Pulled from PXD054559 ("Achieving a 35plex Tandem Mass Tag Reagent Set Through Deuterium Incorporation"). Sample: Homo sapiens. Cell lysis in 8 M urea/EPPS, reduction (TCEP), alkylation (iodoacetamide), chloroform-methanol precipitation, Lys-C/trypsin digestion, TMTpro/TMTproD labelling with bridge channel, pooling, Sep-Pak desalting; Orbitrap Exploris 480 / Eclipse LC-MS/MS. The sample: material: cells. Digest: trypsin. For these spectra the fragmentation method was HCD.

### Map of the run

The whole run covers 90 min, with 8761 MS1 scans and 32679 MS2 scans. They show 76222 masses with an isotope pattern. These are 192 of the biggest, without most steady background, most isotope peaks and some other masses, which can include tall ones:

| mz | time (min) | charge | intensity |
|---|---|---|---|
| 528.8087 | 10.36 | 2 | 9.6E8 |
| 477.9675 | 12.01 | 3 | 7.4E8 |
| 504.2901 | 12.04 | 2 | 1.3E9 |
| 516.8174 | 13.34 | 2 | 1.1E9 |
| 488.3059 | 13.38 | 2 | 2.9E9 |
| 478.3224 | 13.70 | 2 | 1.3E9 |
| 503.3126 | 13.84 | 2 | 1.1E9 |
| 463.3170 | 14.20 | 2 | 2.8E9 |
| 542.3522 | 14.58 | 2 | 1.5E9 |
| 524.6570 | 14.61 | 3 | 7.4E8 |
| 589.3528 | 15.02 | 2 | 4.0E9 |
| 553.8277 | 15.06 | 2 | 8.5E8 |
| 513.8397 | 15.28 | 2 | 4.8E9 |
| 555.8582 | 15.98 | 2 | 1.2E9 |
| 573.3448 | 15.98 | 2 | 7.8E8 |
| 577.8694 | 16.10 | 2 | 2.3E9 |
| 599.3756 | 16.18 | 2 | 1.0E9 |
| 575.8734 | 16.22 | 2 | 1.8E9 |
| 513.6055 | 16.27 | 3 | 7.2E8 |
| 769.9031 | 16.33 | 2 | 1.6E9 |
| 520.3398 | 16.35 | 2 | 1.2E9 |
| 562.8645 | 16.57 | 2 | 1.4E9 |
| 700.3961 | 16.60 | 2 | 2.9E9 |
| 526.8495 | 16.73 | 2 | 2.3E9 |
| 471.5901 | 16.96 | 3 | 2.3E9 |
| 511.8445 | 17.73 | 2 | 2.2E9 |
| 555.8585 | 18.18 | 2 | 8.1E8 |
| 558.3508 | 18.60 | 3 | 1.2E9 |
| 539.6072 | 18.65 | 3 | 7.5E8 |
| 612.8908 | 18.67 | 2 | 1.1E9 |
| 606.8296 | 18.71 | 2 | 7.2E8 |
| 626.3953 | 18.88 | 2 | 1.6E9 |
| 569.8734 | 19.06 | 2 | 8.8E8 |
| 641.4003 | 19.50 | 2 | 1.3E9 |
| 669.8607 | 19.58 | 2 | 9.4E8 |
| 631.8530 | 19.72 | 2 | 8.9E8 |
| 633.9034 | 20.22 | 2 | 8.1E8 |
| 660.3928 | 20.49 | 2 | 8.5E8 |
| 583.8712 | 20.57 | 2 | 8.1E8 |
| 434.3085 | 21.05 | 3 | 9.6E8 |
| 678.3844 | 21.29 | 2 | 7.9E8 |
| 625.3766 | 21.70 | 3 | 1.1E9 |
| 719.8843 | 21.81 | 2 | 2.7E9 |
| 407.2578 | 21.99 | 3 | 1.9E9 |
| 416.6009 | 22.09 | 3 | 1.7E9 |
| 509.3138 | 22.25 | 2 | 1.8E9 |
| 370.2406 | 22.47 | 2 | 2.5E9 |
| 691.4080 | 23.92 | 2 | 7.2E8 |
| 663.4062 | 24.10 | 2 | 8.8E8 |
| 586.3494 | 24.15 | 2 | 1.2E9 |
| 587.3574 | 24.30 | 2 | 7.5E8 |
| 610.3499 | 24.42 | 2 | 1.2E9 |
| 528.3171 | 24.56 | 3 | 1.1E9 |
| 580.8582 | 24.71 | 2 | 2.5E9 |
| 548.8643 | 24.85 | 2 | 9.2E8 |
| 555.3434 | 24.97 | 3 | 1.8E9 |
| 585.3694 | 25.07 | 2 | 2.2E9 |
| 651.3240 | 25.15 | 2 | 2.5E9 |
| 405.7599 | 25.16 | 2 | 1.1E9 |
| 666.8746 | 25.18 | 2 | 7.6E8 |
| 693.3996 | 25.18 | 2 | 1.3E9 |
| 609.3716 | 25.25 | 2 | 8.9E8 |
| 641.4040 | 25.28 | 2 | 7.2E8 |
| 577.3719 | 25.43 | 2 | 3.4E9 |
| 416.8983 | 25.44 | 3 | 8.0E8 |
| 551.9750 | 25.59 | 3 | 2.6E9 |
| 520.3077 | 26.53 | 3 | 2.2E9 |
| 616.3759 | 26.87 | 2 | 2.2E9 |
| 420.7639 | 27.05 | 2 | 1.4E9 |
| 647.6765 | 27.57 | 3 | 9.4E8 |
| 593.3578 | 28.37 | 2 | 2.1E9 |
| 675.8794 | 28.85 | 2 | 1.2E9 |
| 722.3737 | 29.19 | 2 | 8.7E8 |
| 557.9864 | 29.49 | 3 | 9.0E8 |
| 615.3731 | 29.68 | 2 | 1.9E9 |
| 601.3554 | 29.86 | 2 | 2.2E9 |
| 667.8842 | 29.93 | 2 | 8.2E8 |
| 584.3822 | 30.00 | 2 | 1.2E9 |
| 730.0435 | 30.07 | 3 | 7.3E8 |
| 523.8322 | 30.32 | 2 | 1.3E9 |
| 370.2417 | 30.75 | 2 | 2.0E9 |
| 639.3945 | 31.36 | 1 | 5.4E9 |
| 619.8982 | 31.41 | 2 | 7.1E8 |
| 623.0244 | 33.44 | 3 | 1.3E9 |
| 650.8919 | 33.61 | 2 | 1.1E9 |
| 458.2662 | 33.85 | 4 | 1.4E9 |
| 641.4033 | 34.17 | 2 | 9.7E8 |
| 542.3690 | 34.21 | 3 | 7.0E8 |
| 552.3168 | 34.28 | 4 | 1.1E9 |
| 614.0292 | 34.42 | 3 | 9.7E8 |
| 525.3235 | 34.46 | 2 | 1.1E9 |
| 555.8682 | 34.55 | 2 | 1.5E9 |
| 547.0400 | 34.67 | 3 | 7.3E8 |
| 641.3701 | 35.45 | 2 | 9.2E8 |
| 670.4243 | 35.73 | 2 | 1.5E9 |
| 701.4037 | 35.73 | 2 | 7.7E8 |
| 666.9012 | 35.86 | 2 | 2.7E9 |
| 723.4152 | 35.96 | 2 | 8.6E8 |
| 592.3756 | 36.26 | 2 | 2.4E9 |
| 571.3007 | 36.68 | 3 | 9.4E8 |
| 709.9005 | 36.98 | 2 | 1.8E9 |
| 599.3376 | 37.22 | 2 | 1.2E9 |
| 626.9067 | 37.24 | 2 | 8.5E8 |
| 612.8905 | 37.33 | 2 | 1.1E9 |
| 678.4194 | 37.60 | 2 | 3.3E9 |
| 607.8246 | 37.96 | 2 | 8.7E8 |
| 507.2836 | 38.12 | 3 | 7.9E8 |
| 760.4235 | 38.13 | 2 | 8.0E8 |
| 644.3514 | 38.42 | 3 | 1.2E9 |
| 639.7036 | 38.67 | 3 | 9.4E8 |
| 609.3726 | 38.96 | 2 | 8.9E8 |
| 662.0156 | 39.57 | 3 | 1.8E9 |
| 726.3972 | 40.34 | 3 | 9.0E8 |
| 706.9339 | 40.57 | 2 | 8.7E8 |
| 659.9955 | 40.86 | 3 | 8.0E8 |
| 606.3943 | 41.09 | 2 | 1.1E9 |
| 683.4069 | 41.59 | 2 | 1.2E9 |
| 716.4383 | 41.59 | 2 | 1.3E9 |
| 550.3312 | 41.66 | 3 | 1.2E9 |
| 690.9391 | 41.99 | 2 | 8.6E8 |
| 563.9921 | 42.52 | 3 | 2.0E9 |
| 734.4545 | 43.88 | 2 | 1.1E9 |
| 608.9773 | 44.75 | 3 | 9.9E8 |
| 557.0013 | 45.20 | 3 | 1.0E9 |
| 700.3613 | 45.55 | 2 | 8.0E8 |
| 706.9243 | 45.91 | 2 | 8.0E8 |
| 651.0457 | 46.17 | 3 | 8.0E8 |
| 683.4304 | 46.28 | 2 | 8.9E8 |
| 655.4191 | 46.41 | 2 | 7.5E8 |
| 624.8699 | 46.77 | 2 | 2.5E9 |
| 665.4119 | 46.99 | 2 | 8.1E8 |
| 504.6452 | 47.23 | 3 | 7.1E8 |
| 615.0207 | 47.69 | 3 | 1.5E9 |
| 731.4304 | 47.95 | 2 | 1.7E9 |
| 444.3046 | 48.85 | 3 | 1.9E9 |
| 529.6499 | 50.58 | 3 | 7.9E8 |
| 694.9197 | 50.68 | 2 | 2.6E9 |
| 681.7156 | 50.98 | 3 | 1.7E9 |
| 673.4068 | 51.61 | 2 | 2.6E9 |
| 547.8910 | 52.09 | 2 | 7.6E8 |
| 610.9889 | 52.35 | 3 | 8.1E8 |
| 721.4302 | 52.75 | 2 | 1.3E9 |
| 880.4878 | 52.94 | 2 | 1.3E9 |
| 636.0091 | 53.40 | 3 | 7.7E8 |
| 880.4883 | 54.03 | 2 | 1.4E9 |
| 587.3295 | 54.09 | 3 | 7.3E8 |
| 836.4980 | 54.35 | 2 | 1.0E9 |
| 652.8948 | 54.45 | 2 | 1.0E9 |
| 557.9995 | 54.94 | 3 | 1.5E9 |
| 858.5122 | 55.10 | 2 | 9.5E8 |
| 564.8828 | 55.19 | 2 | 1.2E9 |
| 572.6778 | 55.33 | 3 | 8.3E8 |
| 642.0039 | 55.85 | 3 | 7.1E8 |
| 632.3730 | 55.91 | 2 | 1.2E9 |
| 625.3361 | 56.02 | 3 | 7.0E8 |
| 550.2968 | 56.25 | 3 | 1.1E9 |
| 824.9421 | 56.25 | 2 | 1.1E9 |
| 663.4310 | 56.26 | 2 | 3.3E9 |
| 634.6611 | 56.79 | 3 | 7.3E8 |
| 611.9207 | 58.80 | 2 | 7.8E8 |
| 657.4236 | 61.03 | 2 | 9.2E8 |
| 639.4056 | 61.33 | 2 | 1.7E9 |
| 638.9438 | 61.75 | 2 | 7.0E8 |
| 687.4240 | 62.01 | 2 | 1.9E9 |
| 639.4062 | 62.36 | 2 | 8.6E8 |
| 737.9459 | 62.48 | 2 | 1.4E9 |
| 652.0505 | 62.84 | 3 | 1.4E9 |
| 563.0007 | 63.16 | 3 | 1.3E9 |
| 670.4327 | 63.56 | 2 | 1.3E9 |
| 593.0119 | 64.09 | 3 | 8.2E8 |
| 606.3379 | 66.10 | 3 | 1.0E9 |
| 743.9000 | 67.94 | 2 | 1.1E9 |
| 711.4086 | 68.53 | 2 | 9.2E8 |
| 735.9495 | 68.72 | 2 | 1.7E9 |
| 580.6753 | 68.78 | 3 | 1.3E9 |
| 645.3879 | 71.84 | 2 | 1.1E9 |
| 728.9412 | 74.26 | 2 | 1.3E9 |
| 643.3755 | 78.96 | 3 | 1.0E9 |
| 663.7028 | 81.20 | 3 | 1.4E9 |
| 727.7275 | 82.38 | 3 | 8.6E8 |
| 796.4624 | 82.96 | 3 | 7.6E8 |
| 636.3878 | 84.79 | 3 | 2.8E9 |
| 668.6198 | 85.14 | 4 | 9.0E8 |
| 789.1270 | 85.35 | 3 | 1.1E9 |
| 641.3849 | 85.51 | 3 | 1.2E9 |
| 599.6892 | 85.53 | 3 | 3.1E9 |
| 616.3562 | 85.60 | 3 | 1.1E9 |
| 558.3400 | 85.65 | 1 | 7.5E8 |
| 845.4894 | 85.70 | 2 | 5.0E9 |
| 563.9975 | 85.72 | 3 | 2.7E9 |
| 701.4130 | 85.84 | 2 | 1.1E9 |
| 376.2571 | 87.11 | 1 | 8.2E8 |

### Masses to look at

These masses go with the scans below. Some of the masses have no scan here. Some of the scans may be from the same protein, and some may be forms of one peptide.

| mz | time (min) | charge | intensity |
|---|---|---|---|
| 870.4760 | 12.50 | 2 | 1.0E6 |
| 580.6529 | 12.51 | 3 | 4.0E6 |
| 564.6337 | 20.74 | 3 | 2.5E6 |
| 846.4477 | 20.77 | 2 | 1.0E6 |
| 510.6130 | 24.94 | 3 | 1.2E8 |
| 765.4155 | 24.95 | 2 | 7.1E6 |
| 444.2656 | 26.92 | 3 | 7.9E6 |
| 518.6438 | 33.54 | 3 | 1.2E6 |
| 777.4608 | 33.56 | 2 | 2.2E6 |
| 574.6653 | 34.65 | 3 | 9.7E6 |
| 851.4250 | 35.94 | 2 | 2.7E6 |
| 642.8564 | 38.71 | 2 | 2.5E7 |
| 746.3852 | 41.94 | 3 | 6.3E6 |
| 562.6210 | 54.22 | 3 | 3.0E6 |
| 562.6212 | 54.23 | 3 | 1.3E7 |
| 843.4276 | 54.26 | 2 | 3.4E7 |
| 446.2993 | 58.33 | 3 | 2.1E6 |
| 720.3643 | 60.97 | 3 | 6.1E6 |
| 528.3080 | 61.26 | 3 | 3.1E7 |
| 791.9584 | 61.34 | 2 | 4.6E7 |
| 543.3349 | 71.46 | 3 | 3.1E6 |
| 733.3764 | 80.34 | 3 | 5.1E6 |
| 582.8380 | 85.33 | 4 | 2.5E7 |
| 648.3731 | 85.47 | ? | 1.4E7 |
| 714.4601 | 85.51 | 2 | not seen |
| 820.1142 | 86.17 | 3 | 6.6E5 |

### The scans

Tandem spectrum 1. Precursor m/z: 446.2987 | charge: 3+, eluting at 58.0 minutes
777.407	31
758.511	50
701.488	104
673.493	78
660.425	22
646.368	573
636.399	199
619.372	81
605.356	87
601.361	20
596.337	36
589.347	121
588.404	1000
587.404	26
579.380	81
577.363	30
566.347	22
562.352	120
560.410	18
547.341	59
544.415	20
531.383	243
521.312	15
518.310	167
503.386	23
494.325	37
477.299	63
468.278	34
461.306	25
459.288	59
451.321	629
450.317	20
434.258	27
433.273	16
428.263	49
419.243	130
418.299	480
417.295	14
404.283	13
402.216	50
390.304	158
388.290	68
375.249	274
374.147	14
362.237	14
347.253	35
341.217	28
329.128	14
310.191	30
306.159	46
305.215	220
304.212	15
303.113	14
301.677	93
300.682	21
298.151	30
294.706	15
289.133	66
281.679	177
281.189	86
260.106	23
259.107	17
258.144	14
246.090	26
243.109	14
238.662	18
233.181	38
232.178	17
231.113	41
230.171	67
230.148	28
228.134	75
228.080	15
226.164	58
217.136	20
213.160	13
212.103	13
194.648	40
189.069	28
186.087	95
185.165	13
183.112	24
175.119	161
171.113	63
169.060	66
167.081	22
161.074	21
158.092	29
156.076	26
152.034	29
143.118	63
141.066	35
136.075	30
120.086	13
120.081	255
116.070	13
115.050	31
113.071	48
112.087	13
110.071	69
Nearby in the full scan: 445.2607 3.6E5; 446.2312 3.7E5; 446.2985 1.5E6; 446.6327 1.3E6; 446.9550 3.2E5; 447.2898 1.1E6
Ion assignments:
143.12 int(LG-CO)
158.09 int(GQ-CO)
171.11 int(LG)
186.09 int(GQ)
226.16 y1^2+
228.13 int(GLG)
281.68 y2-NH3^2+
305.22 tag ion
310.19 y3-NH3^2+
341.22 int(LGLG)
375.25 y4^2+
390.30 a1
418.30 b1
451.32 y1
503.39 a2
531.38 b2
560.41 a3
562.35 y2-NH3
579.38 y2
588.40 b3
619.37 y3-NH3
636.40 y3
673.49 a4
701.49 b4
758.51 b5
Suggested sequence: [TMTpro]-LLGLGQK[TMTpro] 0.95
Source protein: Nuclear autoantigenic sperm protein (NASP, P49321)

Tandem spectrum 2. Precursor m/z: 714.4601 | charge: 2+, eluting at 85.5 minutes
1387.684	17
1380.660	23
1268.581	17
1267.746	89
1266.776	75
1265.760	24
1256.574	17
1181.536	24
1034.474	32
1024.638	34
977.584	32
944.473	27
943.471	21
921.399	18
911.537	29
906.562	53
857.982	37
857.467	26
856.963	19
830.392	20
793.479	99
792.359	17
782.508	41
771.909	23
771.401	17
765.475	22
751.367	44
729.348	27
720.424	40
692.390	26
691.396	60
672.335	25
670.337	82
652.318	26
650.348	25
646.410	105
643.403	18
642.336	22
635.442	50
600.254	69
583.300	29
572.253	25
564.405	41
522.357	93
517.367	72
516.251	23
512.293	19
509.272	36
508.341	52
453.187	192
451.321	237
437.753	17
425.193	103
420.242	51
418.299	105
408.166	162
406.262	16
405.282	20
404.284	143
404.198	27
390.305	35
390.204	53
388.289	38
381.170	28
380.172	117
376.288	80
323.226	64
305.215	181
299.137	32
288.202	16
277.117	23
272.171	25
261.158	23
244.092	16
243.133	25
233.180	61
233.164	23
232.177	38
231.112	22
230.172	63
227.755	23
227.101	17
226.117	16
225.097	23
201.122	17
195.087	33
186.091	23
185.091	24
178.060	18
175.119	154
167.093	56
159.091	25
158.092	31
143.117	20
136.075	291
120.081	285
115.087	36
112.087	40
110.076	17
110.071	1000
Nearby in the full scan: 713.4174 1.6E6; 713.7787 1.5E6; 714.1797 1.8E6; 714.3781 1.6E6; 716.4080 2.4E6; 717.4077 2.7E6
Ion assignments:
120.08 immonium F
305.22 tag ion
376.29 a1
390.20 int(LEF)
404.28 b1
451.32 y1
517.37 b2
522.36 y2
635.44 y3
646.41 b3
782.51 y4
793.48 b4
906.56 b5
1024.64 y6
Suggested sequence: [TMTpro]-VLEFLAK[TMTpro] 0.99
Source protein: Melanoma-associated antigen B2 (MAGEB2, O15479) (or a close relative)

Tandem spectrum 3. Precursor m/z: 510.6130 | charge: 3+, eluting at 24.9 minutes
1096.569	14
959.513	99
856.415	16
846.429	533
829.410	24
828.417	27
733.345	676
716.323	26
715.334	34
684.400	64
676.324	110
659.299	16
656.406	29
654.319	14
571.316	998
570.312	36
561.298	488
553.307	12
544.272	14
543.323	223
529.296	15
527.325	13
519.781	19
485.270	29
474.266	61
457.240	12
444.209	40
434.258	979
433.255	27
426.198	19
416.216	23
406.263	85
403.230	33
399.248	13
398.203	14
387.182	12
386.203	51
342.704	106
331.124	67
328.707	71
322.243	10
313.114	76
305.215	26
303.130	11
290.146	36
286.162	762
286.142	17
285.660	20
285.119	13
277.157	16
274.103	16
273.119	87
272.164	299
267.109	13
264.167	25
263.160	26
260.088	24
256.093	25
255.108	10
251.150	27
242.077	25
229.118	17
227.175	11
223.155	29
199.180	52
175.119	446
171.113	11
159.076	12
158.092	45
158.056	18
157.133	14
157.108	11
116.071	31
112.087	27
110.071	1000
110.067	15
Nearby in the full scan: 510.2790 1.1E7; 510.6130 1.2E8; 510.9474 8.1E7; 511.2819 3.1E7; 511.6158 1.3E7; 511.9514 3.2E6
Ion assignments:
110.07 immonium H
112.09 immonium R-NH3
157.11 y1-H2O
158.09 y1-NH3
159.08 int(SA)
171.11 int(LG)
175.12 y1
199.18 int(LL-CO)
223.16 int(HL-CO)
227.18 int(LL)
229.12 int(ID)
242.08 int(GDS-H2O)
251.15 int(HL)
256.09 int(DSA-H2O)
260.09 int(GDS)
273.12 y2-NH3
274.10 int(DSA)
277.16 b2-H2O^2+
286.14 int(LGD)
286.16 b2^2+
290.15 y2
305.22 tag ion
331.12 int(GDSA)
342.70 b3^2+
386.20 y3-NH3
399.25 b4^2+
403.23 y3
406.26 a1
434.26 b1
457.24 y4-NH3
474.27 y4
485.27 b6^2+
519.78 b7-H2O^2+
543.32 a2
544.27 y5-NH3
553.31 b2-H2O
561.30 y5
571.32 b2
656.41 a3
659.30 y6-NH3
676.32 y6
684.40 b3
715.33 y7-H2O
716.32 y7-NH3
733.35 y7
828.42 y8-H2O
829.41 y8-NH3
846.43 y8
959.51 y9
1096.57 y10
Suggested sequence: [TMTpro]-EHLLGDSAIDR 0.99
Source protein: Actin-histidine N-methyltransferase (SETD3, Q86TU7)

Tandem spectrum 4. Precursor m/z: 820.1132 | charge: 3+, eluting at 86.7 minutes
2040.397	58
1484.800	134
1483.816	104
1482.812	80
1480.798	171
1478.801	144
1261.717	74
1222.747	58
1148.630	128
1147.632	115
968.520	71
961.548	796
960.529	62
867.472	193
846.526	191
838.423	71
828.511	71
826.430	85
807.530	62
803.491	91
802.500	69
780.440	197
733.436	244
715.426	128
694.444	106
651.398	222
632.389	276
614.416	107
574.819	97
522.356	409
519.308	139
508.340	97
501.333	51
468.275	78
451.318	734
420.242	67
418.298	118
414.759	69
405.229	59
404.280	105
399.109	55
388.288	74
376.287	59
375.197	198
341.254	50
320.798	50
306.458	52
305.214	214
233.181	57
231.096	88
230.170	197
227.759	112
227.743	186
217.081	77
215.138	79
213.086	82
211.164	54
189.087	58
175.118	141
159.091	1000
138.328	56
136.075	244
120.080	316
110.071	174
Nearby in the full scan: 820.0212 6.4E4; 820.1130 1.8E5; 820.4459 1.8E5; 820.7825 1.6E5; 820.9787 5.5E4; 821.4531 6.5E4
Ion assignments:
159.09 immonium W
189.09 int(TS)
213.09 int(TE-H2O)
215.14 int(LT)
217.08 int(SE)
231.10 int(TE)
305.21 tag ion
376.29 a1
404.28 b1
451.32 y1
519.31 b2
522.36 y2
632.39 b3
651.40 y3
715.43 b4-H2O
733.44 b4
780.44 y4
828.51 b5-H2O
846.53 b5
867.47 y5
961.55 b6
968.52 y6
1147.63 b7
1148.63 b7 isotope
Suggested sequence: [TMTpro]-VDLTLDWLTETSEEAK[TMTpro] 0.99
Source protein: Nuclear autoantigenic sperm protein (NASP, P49321)

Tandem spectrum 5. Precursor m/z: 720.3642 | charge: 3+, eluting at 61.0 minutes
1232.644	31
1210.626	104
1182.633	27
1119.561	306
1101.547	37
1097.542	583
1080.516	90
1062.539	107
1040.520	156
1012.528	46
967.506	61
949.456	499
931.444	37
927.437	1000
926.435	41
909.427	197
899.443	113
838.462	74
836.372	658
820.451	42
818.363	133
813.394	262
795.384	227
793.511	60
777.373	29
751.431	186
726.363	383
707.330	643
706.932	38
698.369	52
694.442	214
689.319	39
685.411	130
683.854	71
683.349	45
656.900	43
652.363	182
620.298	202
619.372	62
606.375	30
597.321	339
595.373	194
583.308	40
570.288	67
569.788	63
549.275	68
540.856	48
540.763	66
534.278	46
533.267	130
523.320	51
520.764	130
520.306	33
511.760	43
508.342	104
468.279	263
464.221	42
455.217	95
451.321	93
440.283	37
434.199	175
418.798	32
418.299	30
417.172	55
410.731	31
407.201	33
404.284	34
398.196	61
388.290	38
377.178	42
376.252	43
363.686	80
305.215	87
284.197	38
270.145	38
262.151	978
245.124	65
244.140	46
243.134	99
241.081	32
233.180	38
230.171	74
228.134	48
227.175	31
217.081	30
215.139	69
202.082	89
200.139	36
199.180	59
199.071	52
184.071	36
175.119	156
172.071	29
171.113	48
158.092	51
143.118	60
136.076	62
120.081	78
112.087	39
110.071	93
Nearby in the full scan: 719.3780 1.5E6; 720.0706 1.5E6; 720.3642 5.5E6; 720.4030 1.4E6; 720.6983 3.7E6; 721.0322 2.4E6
Ion assignments:
112.09 immonium R-NH3
136.08 immonium Y
143.12 int(LG-CO)
158.09 y1-NH3
171.11 int(LG)
175.12 y1
184.07 int(SN-H2O)
199.07 int(ES-H2O)
199.18 int(LL-CO)
200.14 int(NL-CO)
202.08 int(SN)
215.14 int(LE-CO)
217.08 int(ES)
227.18 int(LL)
228.13 int(NL)
243.13 int(LE)
244.14 y2-H2O
245.12 y2-NH3
262.15 y2
284.20 int(LGL)
305.22 tag ion
377.18 y3
417.17 y4-NH3
434.20 y4
440.28 a1
468.28 b1
533.27 y5
597.32 b2
620.30 y6
689.32 y7-H2O
698.37 a3
707.33 y7
726.36 b3
795.38 b4-H2O
813.39 b4
818.36 y8-H2O
836.37 y8
899.44 a5
909.43 b5-H2O
927.44 b5
931.44 y9-H2O
949.46 y9
1012.53 a6
1040.52 b6
1062.54 y10
1080.52 b7-NH3
1097.54 b7
1101.55 y11-H2O
1119.56 y11
1182.63 a8
1210.63 b8
1232.64 y12
Suggested sequence: [TMTpro]-YEESNLGLLESSVGDSR 0.99
Source protein: Actin-histidine N-methyltransferase (SETD3, Q86TU7)

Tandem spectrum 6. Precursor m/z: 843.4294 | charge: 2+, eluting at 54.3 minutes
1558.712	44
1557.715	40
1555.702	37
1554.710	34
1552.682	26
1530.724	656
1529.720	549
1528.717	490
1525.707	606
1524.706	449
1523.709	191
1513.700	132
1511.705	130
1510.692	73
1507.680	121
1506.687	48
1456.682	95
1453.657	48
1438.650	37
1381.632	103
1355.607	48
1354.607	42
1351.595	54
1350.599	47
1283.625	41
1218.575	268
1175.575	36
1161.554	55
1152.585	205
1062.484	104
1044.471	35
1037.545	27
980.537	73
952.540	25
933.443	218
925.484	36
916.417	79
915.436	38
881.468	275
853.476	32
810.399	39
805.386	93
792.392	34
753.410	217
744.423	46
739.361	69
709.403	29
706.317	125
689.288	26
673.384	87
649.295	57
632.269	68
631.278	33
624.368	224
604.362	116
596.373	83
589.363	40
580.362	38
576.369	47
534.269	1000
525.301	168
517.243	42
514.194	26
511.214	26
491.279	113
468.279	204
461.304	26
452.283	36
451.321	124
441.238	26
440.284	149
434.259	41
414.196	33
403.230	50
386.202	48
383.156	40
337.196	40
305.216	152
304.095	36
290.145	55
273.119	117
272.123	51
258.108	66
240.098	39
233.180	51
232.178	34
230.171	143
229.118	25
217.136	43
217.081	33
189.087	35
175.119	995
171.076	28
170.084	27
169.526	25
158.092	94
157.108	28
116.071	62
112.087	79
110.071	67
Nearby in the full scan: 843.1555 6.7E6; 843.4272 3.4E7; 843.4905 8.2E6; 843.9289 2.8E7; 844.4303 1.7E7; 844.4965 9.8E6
Ion assignments:
112.09 immonium R-NH3
157.11 y1-H2O
158.09 y1-NH3
175.12 y1
229.12 int(VE)
240.10 int(EQ-H2O)
258.11 int(EQ)
272.12 int(VGD)
273.12 y2-NH3
290.15 y2
304.10 int(GDM)
305.22 tag ion
386.20 y3-NH3
403.23 y3
414.20 int(GVEQ)
440.28 a1
468.28 b1
517.24 y4-NH3
525.30 b2
534.27 y4
596.37 a3
624.37 b3
632.27 y5-NH3
649.30 y5
689.29 y6-NH3
706.32 y6
753.41 b4
805.39 y7
853.48 a5
881.47 b5
915.44 y8-H2O
916.42 y8-NH3
933.44 y8
952.54 a6
980.54 b6
1044.47 y9-H2O
1062.48 y9
1152.59 b8
1161.55 y10
1218.58 y11
1283.63 b9
Suggested sequence: [TMTpro]-YGVEQVGDMIDR 0.99
Source protein: Exocyst complex component 7 (EXOC7, Q9UPT5)

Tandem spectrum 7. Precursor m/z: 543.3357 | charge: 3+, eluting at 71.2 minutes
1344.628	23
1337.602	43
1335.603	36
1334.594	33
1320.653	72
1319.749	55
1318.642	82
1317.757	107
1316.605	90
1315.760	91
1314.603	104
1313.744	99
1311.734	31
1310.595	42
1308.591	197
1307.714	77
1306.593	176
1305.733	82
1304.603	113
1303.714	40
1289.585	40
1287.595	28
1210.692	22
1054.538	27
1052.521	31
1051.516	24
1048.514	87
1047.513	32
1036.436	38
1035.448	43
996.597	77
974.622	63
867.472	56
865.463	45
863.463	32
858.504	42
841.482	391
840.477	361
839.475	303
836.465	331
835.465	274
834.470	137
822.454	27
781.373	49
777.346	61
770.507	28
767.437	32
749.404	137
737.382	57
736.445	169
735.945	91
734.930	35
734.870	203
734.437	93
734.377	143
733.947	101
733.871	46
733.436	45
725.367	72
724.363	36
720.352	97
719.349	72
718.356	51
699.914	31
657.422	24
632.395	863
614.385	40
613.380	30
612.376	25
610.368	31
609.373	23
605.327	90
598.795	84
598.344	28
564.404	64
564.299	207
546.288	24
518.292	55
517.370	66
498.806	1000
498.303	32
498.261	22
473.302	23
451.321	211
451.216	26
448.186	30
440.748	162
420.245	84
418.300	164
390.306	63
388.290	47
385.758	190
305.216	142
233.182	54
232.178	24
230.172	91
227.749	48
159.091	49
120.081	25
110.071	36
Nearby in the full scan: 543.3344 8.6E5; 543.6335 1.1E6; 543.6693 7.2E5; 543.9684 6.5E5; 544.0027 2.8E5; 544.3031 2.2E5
Ion assignments: no ion series assigned
Suggested sequence: no peptide assigned

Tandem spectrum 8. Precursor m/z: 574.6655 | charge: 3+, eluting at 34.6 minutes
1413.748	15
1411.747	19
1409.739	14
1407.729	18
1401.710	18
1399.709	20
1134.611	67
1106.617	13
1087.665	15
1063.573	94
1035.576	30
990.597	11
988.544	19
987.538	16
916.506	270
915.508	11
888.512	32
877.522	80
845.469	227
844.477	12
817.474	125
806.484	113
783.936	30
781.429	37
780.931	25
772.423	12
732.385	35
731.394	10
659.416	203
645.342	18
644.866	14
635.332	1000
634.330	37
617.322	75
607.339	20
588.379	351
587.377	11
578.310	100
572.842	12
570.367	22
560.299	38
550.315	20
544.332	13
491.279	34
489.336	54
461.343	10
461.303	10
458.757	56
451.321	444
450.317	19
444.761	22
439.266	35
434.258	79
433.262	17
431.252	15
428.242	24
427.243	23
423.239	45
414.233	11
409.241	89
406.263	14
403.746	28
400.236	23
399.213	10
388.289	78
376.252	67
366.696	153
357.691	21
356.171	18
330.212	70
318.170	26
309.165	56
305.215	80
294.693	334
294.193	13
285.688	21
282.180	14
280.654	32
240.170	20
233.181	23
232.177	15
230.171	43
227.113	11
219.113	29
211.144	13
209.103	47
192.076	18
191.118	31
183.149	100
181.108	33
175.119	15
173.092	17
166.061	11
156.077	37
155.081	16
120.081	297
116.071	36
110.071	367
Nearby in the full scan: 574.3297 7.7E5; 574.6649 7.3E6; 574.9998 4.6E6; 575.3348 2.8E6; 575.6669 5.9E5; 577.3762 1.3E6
Ion assignments:
110.07 immonium H
120.08 immonium F
155.08 int(GP)
181.11 int(AH-CO)
183.15 int(PI-CO)
191.12 int(AF-CO)
209.10 int(AH)
211.14 int(PI)
219.11 int(AF)
282.18 int(PIA)
294.69 y2^2+
305.22 tag ion
330.21 y3^2+
356.17 int(FAH)
403.75 y4^2+
406.26 a1
434.26 b1
439.27 y5^2+
451.32 y1
491.28 b2
544.33 y7^2+
550.32 a3
560.30 b3-H2O
570.37 y2-H2O
572.84 y8^2+
578.31 b3
588.38 y2
607.34 a4
617.32 b4-H2O
635.33 b4
644.87 y10^2+
659.42 y3
732.39 b5
806.48 y4
817.47 a6
845.47 b6
877.52 y5
888.51 a7
916.51 b7
990.60 y6
1035.58 a8
1063.57 b8
1087.67 y7
1106.62 a9
1134.61 b9
Suggested sequence: [TMTpro]-EGSGPIAFAHK[TMTpro] 0.99
Source protein: Dual specificity protein phosphatase 12 (DUSP12, Q9UNI6)

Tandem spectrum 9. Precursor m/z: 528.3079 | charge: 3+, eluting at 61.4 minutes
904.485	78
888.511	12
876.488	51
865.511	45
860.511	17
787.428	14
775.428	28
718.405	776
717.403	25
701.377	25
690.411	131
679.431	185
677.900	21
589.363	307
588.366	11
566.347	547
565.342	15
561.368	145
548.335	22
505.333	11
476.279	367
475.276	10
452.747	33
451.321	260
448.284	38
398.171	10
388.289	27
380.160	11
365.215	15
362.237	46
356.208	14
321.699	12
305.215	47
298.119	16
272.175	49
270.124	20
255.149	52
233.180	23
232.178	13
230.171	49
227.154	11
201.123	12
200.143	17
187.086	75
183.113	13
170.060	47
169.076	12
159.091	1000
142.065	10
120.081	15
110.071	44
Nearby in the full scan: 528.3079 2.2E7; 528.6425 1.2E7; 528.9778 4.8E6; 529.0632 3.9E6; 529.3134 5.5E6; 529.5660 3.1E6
Ion assignments:
159.09 immonium W
305.22 tag ion
362.24 b1
448.28 a2
451.32 y1
476.28 b2
548.34 y2-H2O
561.37 a3
566.35 y2
589.36 b3
679.43 y3
690.41 a4
701.38 b4-NH3
718.41 b4
865.51 y4
876.49 a5
904.49 b5
Suggested sequence: [TMTpro]-GNLEWLDK[TMTpro] 0.99
Source protein: Vacuolar protein-sorting-associated protein 25 (VPS25, Q9BRG1)

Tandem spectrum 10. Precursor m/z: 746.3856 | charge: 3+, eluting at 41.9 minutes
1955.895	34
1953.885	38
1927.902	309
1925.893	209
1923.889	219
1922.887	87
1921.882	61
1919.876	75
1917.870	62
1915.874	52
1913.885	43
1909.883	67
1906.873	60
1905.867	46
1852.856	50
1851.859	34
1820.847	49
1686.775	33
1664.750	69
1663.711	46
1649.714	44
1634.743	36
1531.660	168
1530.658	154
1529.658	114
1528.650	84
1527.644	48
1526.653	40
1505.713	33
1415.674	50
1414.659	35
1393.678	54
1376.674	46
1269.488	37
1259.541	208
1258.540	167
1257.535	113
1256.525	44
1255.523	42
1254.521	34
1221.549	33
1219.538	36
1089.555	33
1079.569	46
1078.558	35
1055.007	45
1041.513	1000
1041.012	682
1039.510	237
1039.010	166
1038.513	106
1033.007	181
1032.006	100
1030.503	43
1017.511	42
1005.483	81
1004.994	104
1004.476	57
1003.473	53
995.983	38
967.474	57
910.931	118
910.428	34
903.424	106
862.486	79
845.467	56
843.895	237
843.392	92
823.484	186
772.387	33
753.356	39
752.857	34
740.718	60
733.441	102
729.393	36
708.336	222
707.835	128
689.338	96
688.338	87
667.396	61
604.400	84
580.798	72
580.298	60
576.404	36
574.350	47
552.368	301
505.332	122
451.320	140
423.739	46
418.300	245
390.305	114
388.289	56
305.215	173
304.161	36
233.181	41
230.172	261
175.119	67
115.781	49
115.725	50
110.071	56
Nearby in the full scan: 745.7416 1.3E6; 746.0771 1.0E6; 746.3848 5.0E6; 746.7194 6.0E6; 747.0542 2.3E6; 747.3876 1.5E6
Ion assignments:
305.22 tag ion
390.31 a1
418.30 b1
451.32 y1
505.33 b2
552.37 y2
576.40 a3
580.30 y9^2+
580.80 y9^2+ isotope
604.40 b3
667.40 y3
688.34 y11^2+
733.44 b4
740.72 precursor-NH3^3+
752.86 y12^2+
753.36 y12^2+ isotope
823.48 y5
862.49 b5
910.43 y15^2+
1017.51 y7
1078.56 b7
1079.57 b7 isotope
1414.66 b11
1415.67 b11 isotope
Suggested sequence: [TMTpro]-LSVEESEAAGDGVDTK[TMTpro] and a sodium ion in place of a proton (+21.982 Da), position not fixed by the fragments 0.90
Source protein: Nuclear autoantigenic sperm protein (NASP, P49321)

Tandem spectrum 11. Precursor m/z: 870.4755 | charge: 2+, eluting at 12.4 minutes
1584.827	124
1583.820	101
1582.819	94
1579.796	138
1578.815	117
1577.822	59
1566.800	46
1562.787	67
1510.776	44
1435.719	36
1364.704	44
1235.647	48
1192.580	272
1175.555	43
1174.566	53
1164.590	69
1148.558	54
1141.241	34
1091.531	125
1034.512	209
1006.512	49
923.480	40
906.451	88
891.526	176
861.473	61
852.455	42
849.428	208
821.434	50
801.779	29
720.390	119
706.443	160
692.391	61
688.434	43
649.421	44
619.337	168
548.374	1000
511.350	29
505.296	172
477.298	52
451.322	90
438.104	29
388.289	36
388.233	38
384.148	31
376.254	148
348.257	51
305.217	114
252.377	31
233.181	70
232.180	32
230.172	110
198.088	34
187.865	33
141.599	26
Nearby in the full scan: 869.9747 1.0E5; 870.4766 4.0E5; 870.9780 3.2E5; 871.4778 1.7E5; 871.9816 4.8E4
Ion assignments:
305.22 tag ion
348.26 a1
376.25 b1
451.32 y1
477.30 a2
505.30 b2
548.37 y2
619.34 b3
649.42 y3
688.43 y4-H2O
692.39 a4
706.44 y4
720.39 b4
821.43 a5
849.43 b5
861.47 precursor-H2O^2+
891.53 y6
906.45 b6
1006.51 a7
1034.51 b7
1091.53 b8
1164.59 a9
1174.57 b9-H2O
1175.56 b9-NH3
1192.58 b9
1235.65 y9
1364.70 y10
Suggested sequence: [TMTpro]-AENTEGQGTPK[TMTpro] 0.99
Source protein: DnaJ homolog subfamily C member 17 (DNAJC17, Q9NVM6)

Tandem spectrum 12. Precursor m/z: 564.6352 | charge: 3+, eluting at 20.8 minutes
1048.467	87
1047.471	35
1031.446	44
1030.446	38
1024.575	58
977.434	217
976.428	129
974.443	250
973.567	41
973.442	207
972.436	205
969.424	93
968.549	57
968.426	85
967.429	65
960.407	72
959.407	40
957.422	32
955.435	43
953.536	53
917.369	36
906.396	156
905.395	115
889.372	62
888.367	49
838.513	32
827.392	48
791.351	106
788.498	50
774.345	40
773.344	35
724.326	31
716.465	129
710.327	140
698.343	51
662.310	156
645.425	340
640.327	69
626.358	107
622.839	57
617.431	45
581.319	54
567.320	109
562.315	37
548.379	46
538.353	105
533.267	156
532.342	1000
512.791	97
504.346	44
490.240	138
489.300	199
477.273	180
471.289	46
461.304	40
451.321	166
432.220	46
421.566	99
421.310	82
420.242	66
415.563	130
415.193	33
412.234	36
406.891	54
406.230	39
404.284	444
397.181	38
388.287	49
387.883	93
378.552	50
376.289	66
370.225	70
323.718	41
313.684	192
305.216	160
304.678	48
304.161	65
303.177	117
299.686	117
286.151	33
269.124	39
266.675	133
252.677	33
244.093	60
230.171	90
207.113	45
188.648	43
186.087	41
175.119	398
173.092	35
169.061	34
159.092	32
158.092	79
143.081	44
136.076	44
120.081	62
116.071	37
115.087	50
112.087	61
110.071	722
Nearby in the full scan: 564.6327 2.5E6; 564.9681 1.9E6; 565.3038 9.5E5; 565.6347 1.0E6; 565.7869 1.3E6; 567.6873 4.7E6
Ion assignments:
112.09 immonium R-NH3
158.09 y1-NH3
175.12 y1
286.15 y2-H2O
304.16 y2
305.22 tag ion
376.29 a1
404.28 b1
415.19 y3-NH3
432.22 y3
504.35 a2
532.34 b2
533.27 y4
617.43 a3
645.43 b3
662.31 y5
716.47 b4
773.34 y6-H2O
791.35 y6
888.37 y7-NH3
905.40 y7
959.41 y8-NH3
976.43 y8
1030.45 y9-NH3
1031.45 y9-NH3 isotope
1047.47 y9
Suggested sequence: [TMTpro]-VQIAANEETQER 0.99
Source protein: Nuclear autoantigenic sperm protein (NASP, P49321)

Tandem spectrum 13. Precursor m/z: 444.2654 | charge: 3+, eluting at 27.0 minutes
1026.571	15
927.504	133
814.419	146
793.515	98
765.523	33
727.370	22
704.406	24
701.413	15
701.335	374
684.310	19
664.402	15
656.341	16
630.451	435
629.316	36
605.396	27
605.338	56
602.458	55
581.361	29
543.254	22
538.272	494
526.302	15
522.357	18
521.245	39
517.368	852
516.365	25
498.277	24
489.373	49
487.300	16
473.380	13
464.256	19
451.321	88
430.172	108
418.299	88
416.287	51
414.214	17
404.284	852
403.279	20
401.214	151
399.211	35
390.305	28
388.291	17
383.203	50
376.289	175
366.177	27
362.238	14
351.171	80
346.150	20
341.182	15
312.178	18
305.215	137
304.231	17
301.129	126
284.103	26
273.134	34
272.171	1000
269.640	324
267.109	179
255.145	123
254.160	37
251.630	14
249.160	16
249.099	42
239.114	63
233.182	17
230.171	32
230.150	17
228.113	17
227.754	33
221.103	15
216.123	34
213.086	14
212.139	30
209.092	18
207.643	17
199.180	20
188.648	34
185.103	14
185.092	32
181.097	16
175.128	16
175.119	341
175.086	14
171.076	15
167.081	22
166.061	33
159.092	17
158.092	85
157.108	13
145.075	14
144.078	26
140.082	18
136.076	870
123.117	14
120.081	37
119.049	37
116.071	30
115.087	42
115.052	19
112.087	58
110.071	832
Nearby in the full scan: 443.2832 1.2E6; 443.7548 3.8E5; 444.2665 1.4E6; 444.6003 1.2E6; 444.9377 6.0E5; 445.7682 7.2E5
Ion assignments:
110.07 immonium H
112.09 immonium R-NH3
136.08 immonium Y
157.11 y1-H2O
158.09 y1-NH3
175.12 y1
239.11 int(HE-CO)
249.10 int(HE-H2O)
254.16 y2-H2O
255.15 y2-NH3
267.11 int(HE)
269.64 y4^2+
272.17 y2
273.13 int(YH-CO)
301.13 int(YH)
305.22 tag ion
351.17 y5^2+
376.29 a1
383.20 y3-H2O
401.21 y3
404.28 b1
414.21 int(LYH)
430.17 int(YHE)
464.26 y7^2+
489.37 a2
517.37 b2
521.25 y4-NH3
538.27 y4
543.25 int(LYHE)
602.46 a3
630.45 b3
684.31 y5-NH3
701.34 y5
765.52 a4
793.52 b4
814.42 y6
927.50 y7
Suggested sequence: [TMTpro]-VLLYHEPR 0.99
Source protein: PWWP domain-containing DNA repair factor 3A (PWWP3A, Q2TAK8)

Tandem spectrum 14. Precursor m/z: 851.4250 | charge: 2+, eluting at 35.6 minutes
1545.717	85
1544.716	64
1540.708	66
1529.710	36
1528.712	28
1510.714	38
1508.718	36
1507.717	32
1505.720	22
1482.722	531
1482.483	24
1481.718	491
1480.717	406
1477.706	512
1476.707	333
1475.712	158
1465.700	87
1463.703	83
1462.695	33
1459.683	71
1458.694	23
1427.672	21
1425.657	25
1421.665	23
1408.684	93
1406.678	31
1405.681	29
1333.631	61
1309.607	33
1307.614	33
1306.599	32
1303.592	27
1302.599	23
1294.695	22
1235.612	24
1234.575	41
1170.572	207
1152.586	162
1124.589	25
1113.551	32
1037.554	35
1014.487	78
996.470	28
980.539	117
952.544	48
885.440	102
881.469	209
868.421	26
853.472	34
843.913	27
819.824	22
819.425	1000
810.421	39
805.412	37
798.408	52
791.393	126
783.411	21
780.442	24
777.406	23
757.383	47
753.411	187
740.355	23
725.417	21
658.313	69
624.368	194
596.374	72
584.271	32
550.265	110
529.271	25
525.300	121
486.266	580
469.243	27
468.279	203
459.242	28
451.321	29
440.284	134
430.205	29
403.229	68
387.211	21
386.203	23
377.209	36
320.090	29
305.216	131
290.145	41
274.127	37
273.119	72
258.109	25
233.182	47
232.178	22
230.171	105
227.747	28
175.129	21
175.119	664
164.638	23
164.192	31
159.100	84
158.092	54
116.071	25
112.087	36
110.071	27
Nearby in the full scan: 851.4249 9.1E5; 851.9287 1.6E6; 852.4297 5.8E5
Against scan 6, this peptide measures about 15.99 Da heavier. Recurring here: scan 6's b3, b4, b5, b6, b8, y1, y2 and y3. Moved by the same mass: that scan's y4 to 550.27, y11 to 1234.58.
Ion assignments:
112.09 immonium R-NH3
158.09 y1-NH3
175.12 y1
273.12 y2-NH3
290.15 y2
305.22 tag ion
320.09 int(GDM[Oxidation])
386.20 y3-NH3
403.23 y3
440.28 a1
468.28 b1
486.27 y4-CH4SO
525.30 b2
550.27 y4
596.37 a3
624.37 b3
658.31 y6-CH4SO
725.42 a4
753.41 b4
757.38 y7-CH4SO
819.43 precursor-CH4SO^2+
853.47 a5
881.47 b5
885.44 y8-CH4SO
952.54 a6
980.54 b6
1014.49 y9-CH4SO
1037.55 b7
1113.55 y10-CH4SO
1124.59 a8
1152.59 b8
1170.57 y11-CH4SO
1234.58 y11
1510.71 b11-NH3
Suggested sequence: [TMTpro]-YGVEQVGDM[Oxidation]IDR 0.99
Source protein: Exocyst complex component 7 (EXOC7, Q9UPT5)

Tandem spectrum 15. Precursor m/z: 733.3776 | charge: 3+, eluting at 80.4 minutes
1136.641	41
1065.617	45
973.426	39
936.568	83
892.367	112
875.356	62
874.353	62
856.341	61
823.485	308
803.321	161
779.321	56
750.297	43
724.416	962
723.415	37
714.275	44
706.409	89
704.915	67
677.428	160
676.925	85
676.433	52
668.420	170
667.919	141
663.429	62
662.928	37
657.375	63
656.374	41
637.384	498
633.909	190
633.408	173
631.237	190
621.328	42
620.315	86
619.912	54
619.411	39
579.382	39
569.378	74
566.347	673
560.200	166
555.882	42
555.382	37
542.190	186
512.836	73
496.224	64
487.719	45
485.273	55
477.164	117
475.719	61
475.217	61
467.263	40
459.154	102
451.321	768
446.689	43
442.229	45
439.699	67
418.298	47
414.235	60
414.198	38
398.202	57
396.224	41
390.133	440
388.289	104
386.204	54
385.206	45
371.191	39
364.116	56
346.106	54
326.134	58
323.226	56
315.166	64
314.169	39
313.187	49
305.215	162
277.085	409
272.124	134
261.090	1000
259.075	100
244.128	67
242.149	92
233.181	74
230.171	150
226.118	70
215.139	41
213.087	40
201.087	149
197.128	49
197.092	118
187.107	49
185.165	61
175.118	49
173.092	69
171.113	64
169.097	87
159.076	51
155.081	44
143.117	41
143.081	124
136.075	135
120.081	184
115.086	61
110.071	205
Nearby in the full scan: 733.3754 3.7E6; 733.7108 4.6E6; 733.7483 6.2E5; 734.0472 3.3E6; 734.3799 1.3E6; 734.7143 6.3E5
Ion assignments:
115.09 int(AA-CO)
143.08 int(AA)
143.12 int(AV-CO)
155.08 int(TA-H2O)
159.08 int(SA)
169.10 int(VS-H2O)
171.11 int(AV)
173.09 int(TA)
187.11 int(VS)
197.09 b2-CH4SO
201.09 int(AE)
226.12 int(ATA-H2O)
242.15 int(AAV)
244.13 int(ATA)
259.08 int(M[Oxidation]E-H2O)
261.09 b2
272.12 int(AAE)
277.09 int(M[Oxidation]E)
305.22 tag ion
313.19 int(AAVA)
314.17 int(AEL)
315.17 int(ATAA)
326.13 b3-CH4SO
346.11 int(M[Oxidation]ES-H2O)
364.12 int(M[Oxidation]ES)
371.19 int(VAAE)
385.21 int(AAEL)
390.13 b3
451.32 y1
459.15 b4-H2O
477.16 b4
560.20 b5-H2O
566.35 y2
631.24 b6-H2O
637.38 y3
706.41 y4-H2O
724.42 y4
750.30 b7
803.32 b8-H2O
823.49 y5
874.35 b9-H2O
875.36 b9-H2O isotope
892.37 b9
936.57 y6
973.43 b10-H2O
1065.62 y7
1136.64 y8
Suggested sequence: [Acetyl]-AM[Oxidation]ESTATAAVAAELVSADK[TMTpro] 0.99
Source protein: Nuclear autoantigenic sperm protein (NASP, P49321)

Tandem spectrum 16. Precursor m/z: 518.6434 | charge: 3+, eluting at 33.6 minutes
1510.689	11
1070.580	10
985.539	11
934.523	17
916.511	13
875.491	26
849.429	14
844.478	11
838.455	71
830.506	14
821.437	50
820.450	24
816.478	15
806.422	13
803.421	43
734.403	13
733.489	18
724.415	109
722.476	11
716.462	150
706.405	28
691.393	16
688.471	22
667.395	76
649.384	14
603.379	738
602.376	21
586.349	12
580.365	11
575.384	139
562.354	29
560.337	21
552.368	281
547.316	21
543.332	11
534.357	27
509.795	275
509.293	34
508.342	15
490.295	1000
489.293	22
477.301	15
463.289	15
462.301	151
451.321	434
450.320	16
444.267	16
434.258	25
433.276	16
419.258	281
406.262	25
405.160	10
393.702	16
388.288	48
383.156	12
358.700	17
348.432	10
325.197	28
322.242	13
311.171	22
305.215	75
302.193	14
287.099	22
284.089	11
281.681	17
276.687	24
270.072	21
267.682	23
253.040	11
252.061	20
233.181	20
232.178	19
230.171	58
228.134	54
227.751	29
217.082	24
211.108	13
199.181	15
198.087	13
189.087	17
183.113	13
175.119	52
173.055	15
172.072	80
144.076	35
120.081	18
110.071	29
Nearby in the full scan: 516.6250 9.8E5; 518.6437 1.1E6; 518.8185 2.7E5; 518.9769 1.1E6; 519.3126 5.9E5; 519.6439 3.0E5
Ion assignments:
144.08 int(NG-CO)
172.07 int(NG)
173.06 int(GD)
189.09 int(DT-CO)
217.08 int(DT)
228.13 int(LN)
267.68 y2-H2O^2+
276.69 y2^2+
287.10 int(NGD)
305.22 tag ion
325.20 y3-H2O^2+
419.26 b1
451.32 y1
462.30 a2
490.30 b2
534.36 y2-H2O
552.37 y2
575.38 a3
586.35 b3-NH3
603.38 b3
649.38 y3-H2O
667.40 y3
688.47 a4
706.41 y4-H2O
716.46 b4
724.42 y4
820.45 y5-H2O
821.44 y5-NH3
830.51 b5
838.46 y5
934.52 y6-NH3
Suggested sequence: [TMTpro]-NALLNGDTK[TMTpro] 0.99
Source protein: BTB/POZ domain-containing protein 9 (BTBD9, Q96Q07)

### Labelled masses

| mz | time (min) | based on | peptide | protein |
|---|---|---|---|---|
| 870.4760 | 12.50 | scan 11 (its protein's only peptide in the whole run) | [TMTpro]-AENTEGQGTPK[TMTpro] | DNAJC17 (rests on one peptide) |
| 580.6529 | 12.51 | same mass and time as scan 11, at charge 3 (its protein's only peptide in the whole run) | [TMTpro]-AENTEGQGTPK[TMTpro] | DNAJC17 (rests on one peptide) |
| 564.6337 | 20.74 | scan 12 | [TMTpro]-VQIAANEETQER | NASP |
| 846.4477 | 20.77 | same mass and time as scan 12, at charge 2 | [TMTpro]-VQIAANEETQER | NASP |
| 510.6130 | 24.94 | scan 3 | [TMTpro]-EHLLGDSAIDR | SETD3 |
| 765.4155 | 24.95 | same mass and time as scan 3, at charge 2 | [TMTpro]-EHLLGDSAIDR | SETD3 |
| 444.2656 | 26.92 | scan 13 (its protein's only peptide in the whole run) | [TMTpro]-VLLYHEPR | PWWP3A (rests on one peptide) |
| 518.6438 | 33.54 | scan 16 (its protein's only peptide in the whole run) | [TMTpro]-NALLNGDTK[TMTpro] | BTBD9 (rests on one peptide) |
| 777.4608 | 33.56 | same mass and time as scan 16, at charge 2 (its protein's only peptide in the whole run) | [TMTpro]-NALLNGDTK[TMTpro] | BTBD9 (rests on one peptide) |
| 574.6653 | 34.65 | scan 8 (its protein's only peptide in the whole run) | [TMTpro]-EGSGPIAFAHK[TMTpro] | DUSP12 (rests on one peptide) |
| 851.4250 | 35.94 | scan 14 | [TMTpro]-YGVEQVGDM[Oxidation]IDR | EXOC7 |
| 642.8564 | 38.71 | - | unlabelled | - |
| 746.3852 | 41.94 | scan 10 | [TMTpro]-LSVEESEAAGDGVDTK[TMTpro] + a sodium ion in place of a proton (+21.982 Da) (site open) | NASP |
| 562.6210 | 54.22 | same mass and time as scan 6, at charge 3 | [TMTpro]-YGVEQVGDMIDR | EXOC7 |
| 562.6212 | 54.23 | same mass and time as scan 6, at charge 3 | [TMTpro]-YGVEQVGDMIDR | EXOC7 |
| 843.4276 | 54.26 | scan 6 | [TMTpro]-YGVEQVGDMIDR | EXOC7 |
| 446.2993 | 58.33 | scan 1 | [TMTpro]-LLGLGQK[TMTpro] | NASP |
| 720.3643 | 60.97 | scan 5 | [TMTpro]-YEESNLGLLESSVGDSR | SETD3 |
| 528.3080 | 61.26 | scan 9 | [TMTpro]-GNLEWLDK[TMTpro] | VPS25 |
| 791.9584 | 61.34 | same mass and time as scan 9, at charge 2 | [TMTpro]-GNLEWLDK[TMTpro] | VPS25 |
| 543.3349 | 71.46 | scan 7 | unlabelled | - |
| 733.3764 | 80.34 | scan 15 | [Acetyl]-AM[Oxidation]ESTATAAVAAELVSADK[TMTpro] | NASP |
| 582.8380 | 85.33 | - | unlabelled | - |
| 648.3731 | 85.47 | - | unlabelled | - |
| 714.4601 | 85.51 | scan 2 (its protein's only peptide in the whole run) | [TMTpro]-VLEFLAK[TMTpro] | MAGEB2 (or a close relative) (rests on one peptide) |
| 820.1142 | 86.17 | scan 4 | [TMTpro]-VDLTLDWLTETSEEAK[TMTpro] | NASP |

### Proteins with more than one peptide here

- Scans 1, 4, 10, 12 and 15: 5 peptides of Nuclear autoantigenic sperm protein (NASP, P49321). These scans cover residues 2-20, 46-52, 199-214, 427-442 and 456-467 of its 788 residues.
- Scans 3 and 5: 2 peptides of Actin-histidine N-methyltransferase (SETD3, Q86TU7). These scans cover residues 397-407 and 502-518 of its 594 residues.